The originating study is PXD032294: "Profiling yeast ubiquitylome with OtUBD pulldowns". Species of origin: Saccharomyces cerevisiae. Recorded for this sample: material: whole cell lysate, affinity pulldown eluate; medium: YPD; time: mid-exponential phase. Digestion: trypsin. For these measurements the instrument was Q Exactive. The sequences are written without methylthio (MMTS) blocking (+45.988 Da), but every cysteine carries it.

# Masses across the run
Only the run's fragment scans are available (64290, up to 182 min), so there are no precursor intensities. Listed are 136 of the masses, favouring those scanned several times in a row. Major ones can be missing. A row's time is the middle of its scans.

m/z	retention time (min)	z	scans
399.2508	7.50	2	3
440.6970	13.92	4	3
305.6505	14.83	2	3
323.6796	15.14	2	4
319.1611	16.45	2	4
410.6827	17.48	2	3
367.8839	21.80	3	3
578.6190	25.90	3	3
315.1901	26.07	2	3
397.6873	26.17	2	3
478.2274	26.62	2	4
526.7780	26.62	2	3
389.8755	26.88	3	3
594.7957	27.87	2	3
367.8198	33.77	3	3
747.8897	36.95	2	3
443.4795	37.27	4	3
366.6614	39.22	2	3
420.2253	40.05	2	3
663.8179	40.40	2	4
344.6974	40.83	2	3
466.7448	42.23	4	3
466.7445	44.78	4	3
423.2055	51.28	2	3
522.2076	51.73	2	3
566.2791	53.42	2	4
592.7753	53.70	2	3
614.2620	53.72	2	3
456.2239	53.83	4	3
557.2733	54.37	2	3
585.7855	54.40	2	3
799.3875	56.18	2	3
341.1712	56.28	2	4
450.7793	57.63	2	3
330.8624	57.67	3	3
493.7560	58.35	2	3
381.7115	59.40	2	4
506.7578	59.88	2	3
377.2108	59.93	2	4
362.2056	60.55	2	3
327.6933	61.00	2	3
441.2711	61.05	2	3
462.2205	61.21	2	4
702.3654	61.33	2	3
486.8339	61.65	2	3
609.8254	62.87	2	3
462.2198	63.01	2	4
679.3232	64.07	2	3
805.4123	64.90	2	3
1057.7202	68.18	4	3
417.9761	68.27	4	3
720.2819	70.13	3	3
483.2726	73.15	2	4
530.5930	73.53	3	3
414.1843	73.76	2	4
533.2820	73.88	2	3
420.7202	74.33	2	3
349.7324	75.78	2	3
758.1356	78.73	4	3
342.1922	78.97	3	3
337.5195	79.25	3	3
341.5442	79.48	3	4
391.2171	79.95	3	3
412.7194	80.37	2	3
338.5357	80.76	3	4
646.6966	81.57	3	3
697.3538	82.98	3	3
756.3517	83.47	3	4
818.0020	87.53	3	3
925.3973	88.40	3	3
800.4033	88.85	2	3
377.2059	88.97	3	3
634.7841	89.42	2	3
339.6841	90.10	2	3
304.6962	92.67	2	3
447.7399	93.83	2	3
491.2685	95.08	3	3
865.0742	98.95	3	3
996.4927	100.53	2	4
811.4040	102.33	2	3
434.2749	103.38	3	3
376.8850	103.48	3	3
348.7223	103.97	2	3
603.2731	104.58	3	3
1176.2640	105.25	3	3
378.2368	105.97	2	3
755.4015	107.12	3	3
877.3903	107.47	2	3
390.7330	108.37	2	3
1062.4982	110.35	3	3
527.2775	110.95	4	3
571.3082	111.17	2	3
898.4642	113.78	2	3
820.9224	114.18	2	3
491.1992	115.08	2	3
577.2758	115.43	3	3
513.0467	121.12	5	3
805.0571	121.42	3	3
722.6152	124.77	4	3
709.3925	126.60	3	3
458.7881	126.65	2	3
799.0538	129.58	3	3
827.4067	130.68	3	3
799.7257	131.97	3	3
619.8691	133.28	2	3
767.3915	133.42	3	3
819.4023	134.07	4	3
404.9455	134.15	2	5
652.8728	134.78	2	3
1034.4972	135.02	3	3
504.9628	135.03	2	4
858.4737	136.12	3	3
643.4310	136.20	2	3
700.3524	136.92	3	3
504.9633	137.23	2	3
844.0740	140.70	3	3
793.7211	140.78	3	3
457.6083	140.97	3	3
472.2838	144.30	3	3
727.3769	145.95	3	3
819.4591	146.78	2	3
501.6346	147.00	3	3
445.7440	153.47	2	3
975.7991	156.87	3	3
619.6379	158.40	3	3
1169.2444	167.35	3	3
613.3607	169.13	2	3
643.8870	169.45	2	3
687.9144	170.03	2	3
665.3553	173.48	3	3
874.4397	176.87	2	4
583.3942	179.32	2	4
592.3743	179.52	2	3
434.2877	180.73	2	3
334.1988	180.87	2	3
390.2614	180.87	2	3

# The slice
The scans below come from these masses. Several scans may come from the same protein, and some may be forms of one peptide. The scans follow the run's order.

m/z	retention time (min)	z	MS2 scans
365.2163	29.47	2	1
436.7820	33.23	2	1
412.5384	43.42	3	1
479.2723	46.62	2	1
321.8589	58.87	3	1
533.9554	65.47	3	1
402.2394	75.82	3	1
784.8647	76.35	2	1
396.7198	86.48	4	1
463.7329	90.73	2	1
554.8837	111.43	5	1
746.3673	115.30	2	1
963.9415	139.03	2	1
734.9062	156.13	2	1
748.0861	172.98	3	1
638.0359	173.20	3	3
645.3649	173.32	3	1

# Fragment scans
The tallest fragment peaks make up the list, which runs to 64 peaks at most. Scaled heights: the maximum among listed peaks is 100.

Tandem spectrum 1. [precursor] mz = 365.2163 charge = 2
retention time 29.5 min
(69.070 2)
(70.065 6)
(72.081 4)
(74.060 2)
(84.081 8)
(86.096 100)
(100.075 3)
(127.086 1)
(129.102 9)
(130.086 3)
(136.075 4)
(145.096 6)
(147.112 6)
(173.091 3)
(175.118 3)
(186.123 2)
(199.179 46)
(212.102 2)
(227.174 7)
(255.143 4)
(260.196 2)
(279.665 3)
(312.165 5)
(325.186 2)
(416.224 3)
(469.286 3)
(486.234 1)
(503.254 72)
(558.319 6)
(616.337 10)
Proposed peptides:
1) IISSGPR: 0.98
Protein: Coatomer subunit alpha (COP1, P53622)
Ions assigned:
| m/z | ion |
|---|---|
| 70.07 | imm. P |
| 86.10 | imm. L/I |
| 175.12 | y1 |
| 199.18 | a2 |
| 227.17 | b2 |
| 255.14 | y2-17 |
| 312.17 | y3-17 |
| 416.22 | y4 |
| 503.25 | y5 |
| 616.34 | y6 |

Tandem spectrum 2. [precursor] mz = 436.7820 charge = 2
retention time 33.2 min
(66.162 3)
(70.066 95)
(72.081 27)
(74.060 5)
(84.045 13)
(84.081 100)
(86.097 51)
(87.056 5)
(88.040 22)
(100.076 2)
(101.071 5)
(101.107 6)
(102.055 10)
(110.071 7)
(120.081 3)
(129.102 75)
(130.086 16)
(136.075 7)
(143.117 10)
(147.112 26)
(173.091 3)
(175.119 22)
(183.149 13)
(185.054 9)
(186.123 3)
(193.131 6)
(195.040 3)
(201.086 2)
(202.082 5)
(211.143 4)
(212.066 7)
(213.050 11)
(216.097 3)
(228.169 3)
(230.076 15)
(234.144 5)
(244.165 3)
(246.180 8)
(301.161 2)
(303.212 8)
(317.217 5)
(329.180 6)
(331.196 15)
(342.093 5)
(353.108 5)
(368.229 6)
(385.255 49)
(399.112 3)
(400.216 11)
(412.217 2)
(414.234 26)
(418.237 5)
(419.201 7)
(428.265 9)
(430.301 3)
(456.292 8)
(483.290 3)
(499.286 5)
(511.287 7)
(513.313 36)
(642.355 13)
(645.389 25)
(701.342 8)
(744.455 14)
Proposed peptides:
1) KVSQLAVK: 0.99
Protein: Coatomer subunit alpha (COP1, P53622)
Ions assigned:
| m/z | ion |
|---|---|
| 72.08 | imm. V |
| 84.05 | imm. Q-17 |
| 84.08 | imm. K-17 |
| 86.10 | imm. L/I |
| 101.07 | imm. Q |
| 101.11 | a1 |
| 129.10 | y1-18 |
| 130.09 | y1-17 |
| 147.11 | y1 |
| 211.14 | b2-17 |
| 228.17 | b2 |
| 246.18 | y2 |
| 317.22 | y3 |
| 329.18 | internal-SQL |
| 400.22 | internal-SQLA |
| 428.27 | precursor-17^2 |
| 430.30 | y4 |
| 645.39 | y6 |
| 744.46 | y7 |
Probable second peptide in the scan: DNEGAPLR (2+, m/z 436.22): y1 175.12, b2 230.08, y3 385.26, y4 456.29, y5 513.31, y6 642.36

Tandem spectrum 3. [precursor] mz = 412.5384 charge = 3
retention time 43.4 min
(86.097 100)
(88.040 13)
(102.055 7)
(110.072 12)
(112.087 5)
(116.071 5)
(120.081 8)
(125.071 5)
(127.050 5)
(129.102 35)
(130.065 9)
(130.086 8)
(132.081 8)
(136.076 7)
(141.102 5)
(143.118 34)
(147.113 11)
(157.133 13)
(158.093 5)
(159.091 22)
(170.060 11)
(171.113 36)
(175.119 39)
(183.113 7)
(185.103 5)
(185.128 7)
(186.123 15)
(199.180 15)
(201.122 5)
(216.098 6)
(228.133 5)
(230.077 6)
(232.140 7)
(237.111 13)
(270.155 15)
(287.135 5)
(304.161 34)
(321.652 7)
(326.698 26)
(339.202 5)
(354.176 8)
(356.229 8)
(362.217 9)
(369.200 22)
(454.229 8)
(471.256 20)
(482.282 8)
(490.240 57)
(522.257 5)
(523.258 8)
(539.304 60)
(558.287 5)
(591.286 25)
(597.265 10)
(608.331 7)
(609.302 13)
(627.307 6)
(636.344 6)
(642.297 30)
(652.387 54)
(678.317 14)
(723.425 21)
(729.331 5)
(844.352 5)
Proposed peptides:
1) KLNDSSTWER: 0.99
Protein: Coatomer subunit alpha (COP1, P53622)
Ions assigned:
| m/z | ion |
|---|---|
| 86.10 | imm. L/I |
| 88.04 | imm. D |
| 102.06 | imm. E |
| 112.09 | imm. R-17 |
| 158.09 | y1-17 |
| 159.09 | imm. W |
| 175.12 | y1 |
| 237.11 | y3-17^2 |
| 287.14 | y2-17 |
| 304.16 | y2 |
| 339.20 | b3-17 |
| 356.23 | b3 |
| 454.23 | b4-17 |
| 471.26 | b4 |
| 490.24 | y3 |
| 558.29 | b5 |
| 591.29 | y4 |
| 627.31 | b6-18 |
| 678.32 | y5 |
Probable second peptide in the scan: VALGIHGR (2+, m/z 411.75): b2 171.11, y2 232.14, y3 369.20, y4 482.28, y5 539.30, y6 652.39, y7 723.43

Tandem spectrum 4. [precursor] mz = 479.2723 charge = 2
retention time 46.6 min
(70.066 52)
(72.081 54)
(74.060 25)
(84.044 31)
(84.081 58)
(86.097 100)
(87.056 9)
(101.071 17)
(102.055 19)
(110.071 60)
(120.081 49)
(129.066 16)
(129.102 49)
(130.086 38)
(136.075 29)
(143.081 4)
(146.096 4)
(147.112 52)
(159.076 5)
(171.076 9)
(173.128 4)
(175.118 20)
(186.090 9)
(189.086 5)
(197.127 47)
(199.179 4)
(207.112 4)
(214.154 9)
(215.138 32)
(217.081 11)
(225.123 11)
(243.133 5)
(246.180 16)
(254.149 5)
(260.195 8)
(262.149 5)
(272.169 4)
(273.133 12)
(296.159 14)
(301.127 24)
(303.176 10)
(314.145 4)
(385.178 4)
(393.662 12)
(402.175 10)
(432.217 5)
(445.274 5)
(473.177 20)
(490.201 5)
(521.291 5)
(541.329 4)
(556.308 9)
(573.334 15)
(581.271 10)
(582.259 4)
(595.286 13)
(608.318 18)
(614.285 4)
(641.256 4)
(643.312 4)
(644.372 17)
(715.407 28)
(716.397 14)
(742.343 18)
Proposed peptides:
1) ELAAQNAIK: 0.99
Protein: Fructose-2,6-bisphosphatase (FBP26, P32604)
Ions assigned:
| m/z | ion |
|---|---|
| 84.04 | imm. E-18 |
| 84.08 | imm. K-17 |
| 86.10 | imm. L/I |
| 87.06 | imm. N |
| 101.07 | imm. Q |
| 102.06 | a1 |
| 129.10 | y1-18 |
| 130.09 | y1-17 |
| 147.11 | y1 |
| 215.14 | a2 |
| 225.12 | b2-18 |
| 243.13 | b2 |
| 260.20 | y2 |
| 296.16 | b3-18 |
| 314.15 | internal-AQN |
| 385.18 | internal-AAQN |
| 445.27 | y4 |
| 556.31 | y5-17 |
| 573.33 | y5 |
| 644.37 | y6 |
| 715.41 | y7 |

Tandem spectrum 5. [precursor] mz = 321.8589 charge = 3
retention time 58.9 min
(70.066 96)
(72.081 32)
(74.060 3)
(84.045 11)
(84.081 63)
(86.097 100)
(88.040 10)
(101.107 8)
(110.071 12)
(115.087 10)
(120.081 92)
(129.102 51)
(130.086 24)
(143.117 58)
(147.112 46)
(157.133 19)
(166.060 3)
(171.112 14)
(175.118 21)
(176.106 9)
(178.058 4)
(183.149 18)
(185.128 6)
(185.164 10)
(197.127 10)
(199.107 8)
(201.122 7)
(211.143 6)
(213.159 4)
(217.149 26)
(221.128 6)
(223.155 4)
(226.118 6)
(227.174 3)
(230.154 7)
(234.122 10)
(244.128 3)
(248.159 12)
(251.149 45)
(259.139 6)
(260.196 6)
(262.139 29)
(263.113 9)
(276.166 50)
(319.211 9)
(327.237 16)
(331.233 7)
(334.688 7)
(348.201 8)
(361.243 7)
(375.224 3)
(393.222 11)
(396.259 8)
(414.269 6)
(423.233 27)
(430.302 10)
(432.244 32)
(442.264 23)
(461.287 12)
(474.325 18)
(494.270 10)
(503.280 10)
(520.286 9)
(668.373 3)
Proposed peptides:
1) LHPLAGLDK: 0.99
Protein: Mitochondrial import inner membrane translocase subunit TIM23 (TIM23, P32897)
Ions assigned:
| m/z | ion |
|---|---|
| 70.07 | imm. P |
| 74.06 | y1^2 |
| 84.08 | imm. K-17 |
| 86.10 | imm. L/I |
| 88.04 | imm. D |
| 101.11 | imm. K |
| 110.07 | imm. H |
| 129.10 | y1-18 |
| 130.09 | y1-17 |
| 147.11 | y1 |
| 223.16 | a2 |
| 244.13 | y2-18 |
| 251.15 | b2 |
| 262.14 | y2 |
| 348.20 | b3 |
| 375.22 | y3 |
| 432.24 | y4 |
| 461.29 | b4 |
| 503.28 | y5 |

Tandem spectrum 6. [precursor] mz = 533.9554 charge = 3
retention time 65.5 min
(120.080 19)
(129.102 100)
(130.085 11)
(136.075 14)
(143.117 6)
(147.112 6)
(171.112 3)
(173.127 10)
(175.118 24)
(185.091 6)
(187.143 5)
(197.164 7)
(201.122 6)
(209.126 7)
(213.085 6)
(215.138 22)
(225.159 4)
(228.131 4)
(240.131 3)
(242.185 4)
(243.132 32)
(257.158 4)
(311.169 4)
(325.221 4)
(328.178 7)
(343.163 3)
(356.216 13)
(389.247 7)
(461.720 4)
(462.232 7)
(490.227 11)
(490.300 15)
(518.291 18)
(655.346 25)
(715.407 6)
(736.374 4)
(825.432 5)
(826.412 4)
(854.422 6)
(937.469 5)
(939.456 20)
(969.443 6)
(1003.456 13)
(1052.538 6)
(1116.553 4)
Proposed peptides:
1) KLELINSM(ox)HETIR: 0.99
Protein: Coatomer subunit alpha (COP1, P53622)
Ions assigned:
| m/z | ion |
|---|---|
| 175.12 | y1 |
| 225.16 | b2-17 |
| 242.19 | b2 |
| 328.18 | y5^2 |
| 356.22 | b6^2 |
| 389.25 | y3 |
| 518.29 | y4 |
| 655.35 | y5 |
| 736.37 | y12^2 |
| 939.46 | y8-64 |
| 1003.46 | y8 |
| 1052.54 | y9-64 |
| 1116.55 | y9 |

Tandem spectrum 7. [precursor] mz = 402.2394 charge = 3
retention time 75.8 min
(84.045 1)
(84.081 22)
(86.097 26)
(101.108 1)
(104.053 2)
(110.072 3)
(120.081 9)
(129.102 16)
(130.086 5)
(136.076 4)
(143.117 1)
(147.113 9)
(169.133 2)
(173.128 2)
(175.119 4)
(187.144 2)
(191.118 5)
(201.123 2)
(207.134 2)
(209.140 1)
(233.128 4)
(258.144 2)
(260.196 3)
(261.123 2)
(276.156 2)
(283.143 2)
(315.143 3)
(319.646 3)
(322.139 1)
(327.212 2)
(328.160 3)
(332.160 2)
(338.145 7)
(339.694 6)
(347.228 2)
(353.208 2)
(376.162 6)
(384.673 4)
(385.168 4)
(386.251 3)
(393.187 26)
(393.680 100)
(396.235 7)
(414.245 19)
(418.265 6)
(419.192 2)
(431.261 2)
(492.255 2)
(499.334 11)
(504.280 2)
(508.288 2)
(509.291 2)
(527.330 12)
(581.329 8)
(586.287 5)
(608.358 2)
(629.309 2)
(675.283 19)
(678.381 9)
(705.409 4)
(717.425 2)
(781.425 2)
Proposed peptides:
1) RVASLPYASLK: 0.99
Protein: Coatomer subunit alpha (COP1, P53622)
Ions assigned:
| m/z | ion |
|---|---|
| 84.08 | imm. K-17 |
| 86.10 | imm. L/I |
| 101.11 | imm. K |
| 120.08 | b2-17^2 |
| 129.10 | y1-18 |
| 130.09 | y1-17 |
| 136.08 | imm. Y |
| 147.11 | y1 |
| 201.12 | y4-17^2 |
| 258.14 | internal-VAS |
| 260.20 | y2 |
| 322.14 | internal-YAS |
| 327.21 | b3 |
| 332.16 | internal-PYA |
| 339.69 | y6^2 |
| 347.23 | y3 |
| 386.25 | a4 |
| 396.24 | y7^2 |
| 414.25 | b4 |
| 418.27 | y4 |
| 419.19 | internal-PYAS |
| 499.33 | a5 |
| 527.33 | b5 |
| 581.33 | y5 |
| 678.38 | y6 |

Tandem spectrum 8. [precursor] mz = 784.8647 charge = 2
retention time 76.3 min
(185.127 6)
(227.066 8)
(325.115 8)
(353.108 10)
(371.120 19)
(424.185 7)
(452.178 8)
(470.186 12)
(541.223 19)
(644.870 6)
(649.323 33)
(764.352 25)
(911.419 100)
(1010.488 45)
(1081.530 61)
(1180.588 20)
Proposed peptides:
1) EDGSVAVFDATNSTR: 0.90
Protein: Fructose-2,6-bisphosphatase (FBP26, P32604)
Ions assigned:
| m/z | ion |
|---|---|
| 227.07 | b2-18 |
| 371.12 | b4-18 |
| 470.19 | b5-18 |
| 541.22 | b6-18 |
| 649.32 | y6 |
| 764.35 | y7 |
| 911.42 | y8 |
| 1010.49 | y9 |
| 1081.53 | y10 |
| 1180.59 | y11 |

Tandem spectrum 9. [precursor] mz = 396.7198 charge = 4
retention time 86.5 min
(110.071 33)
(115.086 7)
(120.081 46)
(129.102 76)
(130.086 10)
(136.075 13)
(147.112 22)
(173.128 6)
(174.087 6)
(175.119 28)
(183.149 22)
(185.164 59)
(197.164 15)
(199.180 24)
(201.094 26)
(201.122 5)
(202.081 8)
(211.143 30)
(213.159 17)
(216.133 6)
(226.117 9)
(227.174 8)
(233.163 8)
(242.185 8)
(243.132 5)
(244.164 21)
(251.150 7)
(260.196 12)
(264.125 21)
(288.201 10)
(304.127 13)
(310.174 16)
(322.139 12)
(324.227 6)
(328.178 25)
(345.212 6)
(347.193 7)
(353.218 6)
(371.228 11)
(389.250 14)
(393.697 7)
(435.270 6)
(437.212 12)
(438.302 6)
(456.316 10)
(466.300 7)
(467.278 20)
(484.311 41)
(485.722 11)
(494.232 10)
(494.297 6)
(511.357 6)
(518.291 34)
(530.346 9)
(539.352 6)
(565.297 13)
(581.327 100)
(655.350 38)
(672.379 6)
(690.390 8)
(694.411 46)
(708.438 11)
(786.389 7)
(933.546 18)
Relative to scan 6, this peptide measures about 15.99 Da lighter. Shared peaks include scan 6's b2, y1, y3, y4, y5 and y5^2.
Proposed peptides:
1) KLELINSMHETIR: 0.99
Protein: Coatomer subunit alpha (COP1, P53622)
Ions assigned:
| m/z | ion |
|---|---|
| 110.07 | imm. H |
| 175.12 | y1 |
| 242.19 | b2 |
| 288.20 | y2 |
| 328.18 | y5^2 |
| 353.22 | b3-18 |
| 371.23 | b3 |
| 389.25 | y3 |
| 393.70 | y6^2 |
| 437.21 | y7^2 |
| 456.32 | a4 |
| 466.30 | b4-18 |
| 484.31 | b4 |
| 485.72 | y8-17^2 |
| 494.23 | y8^2 |
| 518.29 | y4 |
| 655.35 | y5 |
| 694.41 | b6-17 |
| 786.39 | y6 |
Probable second peptide in the scan: ISKPIIPQHILTPK (4+, m/z 397.00): y1 147.11, b2 201.12, y2 244.16, y3 345.21, b5 539.35, y6 708.44, y8 933.55

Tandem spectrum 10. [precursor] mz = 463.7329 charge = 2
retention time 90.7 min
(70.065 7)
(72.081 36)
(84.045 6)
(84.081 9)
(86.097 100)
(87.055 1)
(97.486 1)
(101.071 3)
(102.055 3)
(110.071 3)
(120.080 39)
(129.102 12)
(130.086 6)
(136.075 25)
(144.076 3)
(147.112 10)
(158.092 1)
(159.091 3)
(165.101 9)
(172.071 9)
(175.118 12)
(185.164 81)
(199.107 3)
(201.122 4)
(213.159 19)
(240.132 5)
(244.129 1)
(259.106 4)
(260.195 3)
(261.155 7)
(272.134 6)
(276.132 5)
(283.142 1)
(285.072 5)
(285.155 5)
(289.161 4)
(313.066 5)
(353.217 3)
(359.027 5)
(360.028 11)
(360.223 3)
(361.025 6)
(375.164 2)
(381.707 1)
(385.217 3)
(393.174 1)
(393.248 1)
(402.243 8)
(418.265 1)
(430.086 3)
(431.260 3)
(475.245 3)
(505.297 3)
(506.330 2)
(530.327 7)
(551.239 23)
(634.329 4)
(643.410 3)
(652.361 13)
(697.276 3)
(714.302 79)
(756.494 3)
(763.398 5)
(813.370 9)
Proposed peptides:
1) LVYCLNR: 0.99
Protein: Coatomer subunit alpha (COP1, P53622)
Ions assigned:
| m/z | ion |
|---|---|
| 72.08 | imm. V |
| 86.10 | imm. L/I |
| 87.06 | imm. N |
| 136.08 | imm. Y |
| 158.09 | y1-17 |
| 175.12 | y1 |
| 185.16 | a2 |
| 213.16 | b2 |
| 272.13 | y2-17 |
| 285.07 | internal-YC-28 |
| 289.16 | y2 |
| 313.07 | internal-YC |
| 385.22 | y3-17 |
| 402.24 | y3 |
| 551.24 | y4 |
| 697.28 | y5-17 |
| 714.30 | y5 |
| 813.37 | y6 |

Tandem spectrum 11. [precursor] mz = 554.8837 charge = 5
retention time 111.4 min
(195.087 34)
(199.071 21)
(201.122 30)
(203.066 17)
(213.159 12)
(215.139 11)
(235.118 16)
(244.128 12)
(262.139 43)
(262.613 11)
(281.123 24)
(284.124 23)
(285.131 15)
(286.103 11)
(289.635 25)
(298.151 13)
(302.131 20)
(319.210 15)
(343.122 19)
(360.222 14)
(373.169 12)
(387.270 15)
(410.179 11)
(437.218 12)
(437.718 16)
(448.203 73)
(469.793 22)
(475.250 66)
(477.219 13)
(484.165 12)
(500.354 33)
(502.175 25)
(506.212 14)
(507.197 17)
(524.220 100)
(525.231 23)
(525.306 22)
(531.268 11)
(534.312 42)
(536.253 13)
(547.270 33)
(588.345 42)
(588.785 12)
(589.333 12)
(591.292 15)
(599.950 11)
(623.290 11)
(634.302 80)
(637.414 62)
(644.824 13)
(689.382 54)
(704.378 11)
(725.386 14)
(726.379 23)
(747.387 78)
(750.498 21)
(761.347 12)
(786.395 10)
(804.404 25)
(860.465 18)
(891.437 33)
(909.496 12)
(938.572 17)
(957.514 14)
Proposed peptides:
1) GHTNNVDSVIFHPHQNLIISVGEDK: 0.99
Protein: Coatomer subunit alpha (COP1, P53622)
Ions assigned:
| m/z | ion |
|---|---|
| 195.09 | b2 |
| 244.13 | y2-18 |
| 262.14 | y2 |
| 262.61 | b5^2 |
| 284.12 | internal-VDS-18 |
| 302.13 | internal-VDS |
| 373.17 | y3-18 |
| 410.18 | b4 |
| 448.20 | y4 |
| 477.22 | internal-PHQN |
| 506.21 | b5-18 |
| 507.20 | b5-17 |
| 524.22 | b5 |
| 547.27 | y5 |
| 599.95 | b16^3 |
| 623.29 | b6 |
| 634.30 | y6 |
| 725.39 | y13^2 |
| 747.39 | y7 |
| 860.47 | y8 |

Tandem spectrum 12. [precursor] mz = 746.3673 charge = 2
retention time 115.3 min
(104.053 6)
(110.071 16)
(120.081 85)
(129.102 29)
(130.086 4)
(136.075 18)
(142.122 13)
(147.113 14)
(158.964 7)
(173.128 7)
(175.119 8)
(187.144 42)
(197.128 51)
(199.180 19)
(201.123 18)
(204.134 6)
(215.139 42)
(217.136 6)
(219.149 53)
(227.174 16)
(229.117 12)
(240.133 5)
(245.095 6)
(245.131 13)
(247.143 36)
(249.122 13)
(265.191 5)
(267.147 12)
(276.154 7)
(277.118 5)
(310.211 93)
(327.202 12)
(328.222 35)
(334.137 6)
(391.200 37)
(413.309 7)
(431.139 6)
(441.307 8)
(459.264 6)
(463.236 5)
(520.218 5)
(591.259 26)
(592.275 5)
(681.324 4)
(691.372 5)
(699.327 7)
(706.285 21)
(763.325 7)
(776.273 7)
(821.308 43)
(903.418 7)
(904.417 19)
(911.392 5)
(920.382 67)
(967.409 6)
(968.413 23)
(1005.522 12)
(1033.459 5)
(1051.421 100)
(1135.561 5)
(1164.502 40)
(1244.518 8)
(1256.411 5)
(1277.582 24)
Proposed peptides:
1) ITLLMVDDAEDEK: 0.99
Protein: Coatomer subunit alpha (COP1, P53622)
Ions assigned:
| m/z | ion |
|---|---|
| 104.05 | imm. M |
| 129.10 | y1-18 |
| 130.09 | y1-17 |
| 147.11 | y1 |
| 187.14 | a2 |
| 197.13 | b2-18 |
| 199.18 | internal-LL-28 |
| 215.14 | b2 |
| 217.14 | internal-LM-28 |
| 227.17 | internal-LL |
| 245.13 | internal-LM |
| 276.15 | y2 |
| 310.21 | b3-18 |
| 328.22 | b3 |
| 413.31 | a4 |
| 431.14 | internal-DDAE |
| 441.31 | b4 |
| 459.26 | internal-TLLM |
| 520.22 | y4 |
| 591.26 | y5 |
| 706.29 | y6 |
| 821.31 | y7 |
| 920.38 | y8 |
| 1051.42 | y9 |
| 1164.50 | y10 |
| 1277.58 | y11 |

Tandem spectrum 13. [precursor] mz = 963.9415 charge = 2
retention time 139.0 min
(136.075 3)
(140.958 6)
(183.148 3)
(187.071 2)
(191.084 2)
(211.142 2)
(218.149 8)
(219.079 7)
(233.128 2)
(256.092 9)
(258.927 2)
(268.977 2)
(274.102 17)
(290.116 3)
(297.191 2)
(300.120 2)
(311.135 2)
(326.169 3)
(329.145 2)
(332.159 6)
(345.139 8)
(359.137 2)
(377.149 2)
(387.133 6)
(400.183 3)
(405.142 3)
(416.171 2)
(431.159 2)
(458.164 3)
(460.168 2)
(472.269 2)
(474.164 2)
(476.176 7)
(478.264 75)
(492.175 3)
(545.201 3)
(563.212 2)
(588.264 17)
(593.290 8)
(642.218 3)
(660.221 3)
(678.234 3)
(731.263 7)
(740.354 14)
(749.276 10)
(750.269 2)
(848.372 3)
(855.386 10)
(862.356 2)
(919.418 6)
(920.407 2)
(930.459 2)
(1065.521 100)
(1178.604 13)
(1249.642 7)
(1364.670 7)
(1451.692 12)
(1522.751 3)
Proposed peptides:
1) ADSMASDAIPIDFDPYAK: 0.99
Protein: Coatomer subunit alpha (COP1, P53622)
Ions assigned:
| m/z | ion |
|---|---|
| 136.08 | imm. Y |
| 183.15 | internal-IP-28 |
| 187.07 | b2 |
| 191.08 | internal-SM-28 |
| 211.14 | internal-IP |
| 218.15 | y2 |
| 219.08 | internal-SM |
| 256.09 | b3-18 |
| 274.10 | b3 |
| 290.12 | internal-SMA |
| 326.17 | internal-PID |
| 332.16 | internal-PYA |
| 345.14 | internal-ASDA |
| 377.15 | a4 |
| 387.13 | b4-18 |
| 405.14 | b4 |
| 458.16 | b5-18 |
| 476.18 | b5 |
| 478.26 | y4 |
| 545.20 | b6-18 |
| 563.21 | b6 |
| 588.26 | internal-PIDFD |
| 593.29 | y5 |
| 660.22 | b7-18 |
| 678.23 | b7 |
| 731.26 | b8-18 |
| 740.35 | y6 |
| 749.28 | b8 |
| 855.39 | y7 |
| 862.36 | b9 |
| 919.42 | y17-18^2 |
| 1065.52 | y9 |
| 1178.60 | y10 |
| 1249.64 | y11 |
| 1364.67 | y12 |
| 1451.69 | y13 |
| 1522.75 | y14 |

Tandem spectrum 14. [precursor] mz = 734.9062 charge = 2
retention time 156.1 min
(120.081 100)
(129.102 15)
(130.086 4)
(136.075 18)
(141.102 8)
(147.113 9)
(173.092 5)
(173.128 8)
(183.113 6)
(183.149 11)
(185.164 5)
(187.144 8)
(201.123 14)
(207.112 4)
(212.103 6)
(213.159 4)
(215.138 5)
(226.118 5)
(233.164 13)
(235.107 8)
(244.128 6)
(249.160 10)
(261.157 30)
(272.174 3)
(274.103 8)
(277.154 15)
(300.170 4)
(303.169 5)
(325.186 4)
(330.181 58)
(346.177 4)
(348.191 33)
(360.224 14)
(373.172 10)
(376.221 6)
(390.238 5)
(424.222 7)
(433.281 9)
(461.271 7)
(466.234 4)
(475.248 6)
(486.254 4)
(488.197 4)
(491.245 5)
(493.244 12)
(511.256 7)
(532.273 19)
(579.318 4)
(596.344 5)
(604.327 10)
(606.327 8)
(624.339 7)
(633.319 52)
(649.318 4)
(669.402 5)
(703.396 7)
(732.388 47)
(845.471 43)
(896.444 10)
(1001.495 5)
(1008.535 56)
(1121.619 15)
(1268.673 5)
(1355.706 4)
Proposed peptides:
1) LSFLYLVTGDVNK: 0.99
Protein: Coatomer subunit alpha (COP1, P53622)
Ions assigned:
| m/z | ion |
|---|---|
| 120.08 | imm. F |
| 129.10 | y1-18 |
| 130.09 | y1-17 |
| 136.08 | imm. Y |
| 147.11 | y1 |
| 173.13 | a2 |
| 183.11 | b2-18 |
| 185.16 | internal-LV-28 |
| 201.12 | b2 |
| 207.11 | internal-SF-28 |
| 213.16 | internal-LV |
| 235.11 | internal-SF |
| 244.13 | y2-17 |
| 249.16 | internal-LY-28 |
| 261.16 | y2 |
| 274.10 | internal-TGD |
| 277.15 | internal-LY |
| 330.18 | b3-18 |
| 348.19 | b3 |
| 360.22 | y3 |
| 373.17 | internal-VTGD |
| 376.22 | internal-YLV |
| 390.24 | internal-LYL |
| 424.22 | internal-FLY |
| 433.28 | a4 |
| 461.27 | b4 |
| 475.25 | y4 |
| 511.26 | internal-SFLY |
| 532.27 | y5 |
| 596.34 | a5 |
| 606.33 | b5-18 |
| 624.34 | b5 |
| 633.32 | y6 |
| 732.39 | y7 |
| 845.47 | y8 |
| 1008.54 | y9 |
| 1121.62 | y10 |

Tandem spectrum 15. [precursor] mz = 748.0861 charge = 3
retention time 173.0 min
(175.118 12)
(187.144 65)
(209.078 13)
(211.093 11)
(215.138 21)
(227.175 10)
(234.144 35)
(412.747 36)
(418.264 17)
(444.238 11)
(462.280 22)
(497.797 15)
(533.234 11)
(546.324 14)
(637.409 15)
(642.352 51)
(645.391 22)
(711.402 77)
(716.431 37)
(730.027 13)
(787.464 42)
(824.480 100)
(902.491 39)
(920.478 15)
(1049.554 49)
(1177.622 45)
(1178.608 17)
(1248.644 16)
Proposed peptides:
1) N(deam)SKLPAVLVAAGAFDAAVQALSK: 0.85
Protein: Coatomer subunit alpha (COP1, P53622)
Ions assigned:
| m/z | ion |
|---|---|
| 234.14 | y2 |
| 412.75 | b8^2 |
| 418.26 | y4 |
| 444.24 | b4 |
| 462.28 | b9^2 |
| 497.80 | b10^2 |
| 546.32 | y5 |
| 645.39 | y6 |
| 711.40 | b7 |
| 716.43 | y7 |
| 787.46 | y8 |
| 824.48 | b8 |
| 902.49 | y9 |
| 1049.55 | y10 |
| 1177.62 | y12 |
| 1248.64 | y13 |

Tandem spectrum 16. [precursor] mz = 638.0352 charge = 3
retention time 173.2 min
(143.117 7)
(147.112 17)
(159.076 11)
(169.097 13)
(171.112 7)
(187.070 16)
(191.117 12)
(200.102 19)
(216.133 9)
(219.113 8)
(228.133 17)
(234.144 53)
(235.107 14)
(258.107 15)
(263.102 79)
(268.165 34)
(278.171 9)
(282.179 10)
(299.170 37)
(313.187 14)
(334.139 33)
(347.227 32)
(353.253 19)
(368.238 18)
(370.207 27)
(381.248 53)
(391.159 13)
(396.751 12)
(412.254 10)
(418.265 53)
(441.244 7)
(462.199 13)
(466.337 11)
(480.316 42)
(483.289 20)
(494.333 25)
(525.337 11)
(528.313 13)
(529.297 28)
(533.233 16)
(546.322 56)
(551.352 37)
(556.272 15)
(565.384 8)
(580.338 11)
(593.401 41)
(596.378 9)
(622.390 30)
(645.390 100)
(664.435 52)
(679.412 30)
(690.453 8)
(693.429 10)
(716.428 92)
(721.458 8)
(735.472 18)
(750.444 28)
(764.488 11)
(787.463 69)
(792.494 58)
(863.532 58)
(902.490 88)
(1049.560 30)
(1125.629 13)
Against scan 15, this peptide measures about 330.15 Da lighter. Shared peaks include that scan's y2, y4, y5, y6, y7, y8, y9 and y10. Moved by the same mass: that scan's b7 to 381.25 (b4 here), b8 to 494.33 (b5 here).
Proposed peptides:
1) LPAVLVAAGAFDAAVQALSK: 0.98
Protein: Coatomer subunit alpha (COP1, P53622)
Ions assigned:
| m/z | ion |
|---|---|
| 143.12 | internal-AV-28 |
| 147.11 | y1 |
| 159.08 | internal-DA-28 |
| 169.10 | internal-PA |
| 171.11 | internal-AV |
| 187.07 | internal-DA |
| 191.12 | internal-AF-28 |
| 200.10 | internal-QA |
| 216.13 | y2-18 |
| 219.11 | internal-AF |
| 228.13 | internal-VQ |
| 234.14 | y2 |
| 235.11 | internal-FD-28 |
| 258.11 | internal-DAA |
| 263.10 | internal-FD |
| 268.17 | internal-PAV |
| 282.18 | b3 |
| 299.17 | internal-AVQ |
| 313.19 | internal-QAL |
| 334.14 | internal-AFD |
| 347.23 | y3 |
| 353.25 | a4 |
| 370.21 | internal-AAVQ |
| 381.25 | b4 |
| 391.16 | internal-GAFD |
| 412.25 | internal-VQAL |
| 418.27 | y4 |
| 466.34 | a5 |
| 480.32 | internal-PAVLV |
| 494.33 | b5 |
| 528.31 | y5-18 |
| 529.30 | y5-17 |
| 546.32 | y5 |
| 551.35 | internal-PAVLVA |
| 593.40 | b6 |
| 645.39 | y6 |
| 664.44 | b7 |
| 716.43 | y7 |
| 735.47 | b8 |
| 787.46 | y8 |
| 792.49 | b9 |
| 863.53 | b10 |
| 902.49 | y9 |
| 1049.56 | y10 |
| 1125.63 | b12 |

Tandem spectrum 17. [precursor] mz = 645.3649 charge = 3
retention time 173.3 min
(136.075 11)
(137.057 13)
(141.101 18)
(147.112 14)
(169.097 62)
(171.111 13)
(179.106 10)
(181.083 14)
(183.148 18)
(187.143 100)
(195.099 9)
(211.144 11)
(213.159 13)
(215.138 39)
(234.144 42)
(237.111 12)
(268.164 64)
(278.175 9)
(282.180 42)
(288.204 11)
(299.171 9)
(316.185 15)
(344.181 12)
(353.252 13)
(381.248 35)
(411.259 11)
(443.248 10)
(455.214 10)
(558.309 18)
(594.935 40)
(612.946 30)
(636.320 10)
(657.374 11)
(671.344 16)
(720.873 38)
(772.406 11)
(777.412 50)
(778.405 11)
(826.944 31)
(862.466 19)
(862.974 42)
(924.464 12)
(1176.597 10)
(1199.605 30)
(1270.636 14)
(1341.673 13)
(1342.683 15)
Relative to scan 16, this peptide measures about 21.99 Da heavier. Shared peaks include that scan's b3, b4, y1 and y2. Moved by the same mass: scan 16's y9 to 924.46.
Proposed peptides:
1) LPAVLVAAGAFDAAVQALSK with a sodium ion in place of a proton (+21.982 Da) (unlocalised): 0.90
Protein: Coatomer subunit alpha (COP1, P53622)
Ions assigned:
| m/z | ion |
|---|---|
| 147.11 | y1 |
| 183.15 | a2 |
| 211.14 | b2 |
| 234.14 | y2 |
| 268.16 | internal-PAV |
| 282.18 | b3 |
| 299.17 | internal-AVQ |
| 353.25 | a4 |
| 381.25 | b4 |
| 671.34 | y14^2 |
| 720.87 | y15^2 |
| 777.41 | y16^2 |
| 826.94 | y17^2 |
| 862.47 | y18^2 |
| 924.46 | y9 |
| 1199.61 | y12 |
| 1270.64 | y13 |
| 1341.67 | y14 |
| 1342.68 | y14 iso1 |

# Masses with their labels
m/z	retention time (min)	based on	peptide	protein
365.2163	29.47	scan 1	IISSGPR	COP1
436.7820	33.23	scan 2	KVSQLAVK	COP1
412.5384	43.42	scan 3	KLNDSSTWER	COP1
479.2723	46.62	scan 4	ELAAQNAIK	FBP26
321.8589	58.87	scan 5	LHPLAGLDK	TIM23
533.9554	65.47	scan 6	KLELINSM(ox)HETIR	COP1
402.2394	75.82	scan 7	RVASLPYASLK	COP1
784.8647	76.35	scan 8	EDGSVAVFDATNSTR	FBP26
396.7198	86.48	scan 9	KLELINSMHETIR	COP1
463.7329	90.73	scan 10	LVYCLNR	COP1
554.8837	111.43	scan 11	GHTNNVDSVIFHPHQNLIISVGEDK	COP1
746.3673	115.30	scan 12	ITLLMVDDAEDEK	COP1
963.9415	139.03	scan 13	ADSMASDAIPIDFDPYAK	COP1
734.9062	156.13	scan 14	LSFLYLVTGDVNK	COP1
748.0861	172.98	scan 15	N(deam)SKLPAVLVAAGAFDAAVQALSK	COP1
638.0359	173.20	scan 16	LPAVLVAAGAFDAAVQALSK	COP1
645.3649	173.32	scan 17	LPAVLVAAGAFDAAVQALSK with a sodium ion in place of a proton (+21.982 Da); the site is not settled	COP1

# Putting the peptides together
- Scans 1, 2, 3, 6, 7, 9, 10, 11, 12, 13, 14, 15, 16 and 17: 12 peptides of Coatomer subunit alpha (COP1, P53622). These scans cover residues 251-275, 354-364, 486-493, 521-533, 581-587, 671-680, 707-719, 907-929, 1020-1032, 1112-1118 and 1129-1146 of its 1201 residues.
- Scans 4 and 8: 2 peptides of Fructose-2,6-bisphosphatase (FBP26, P32604). These scans cover residues 79-87 and 96-110 of its 452 residues.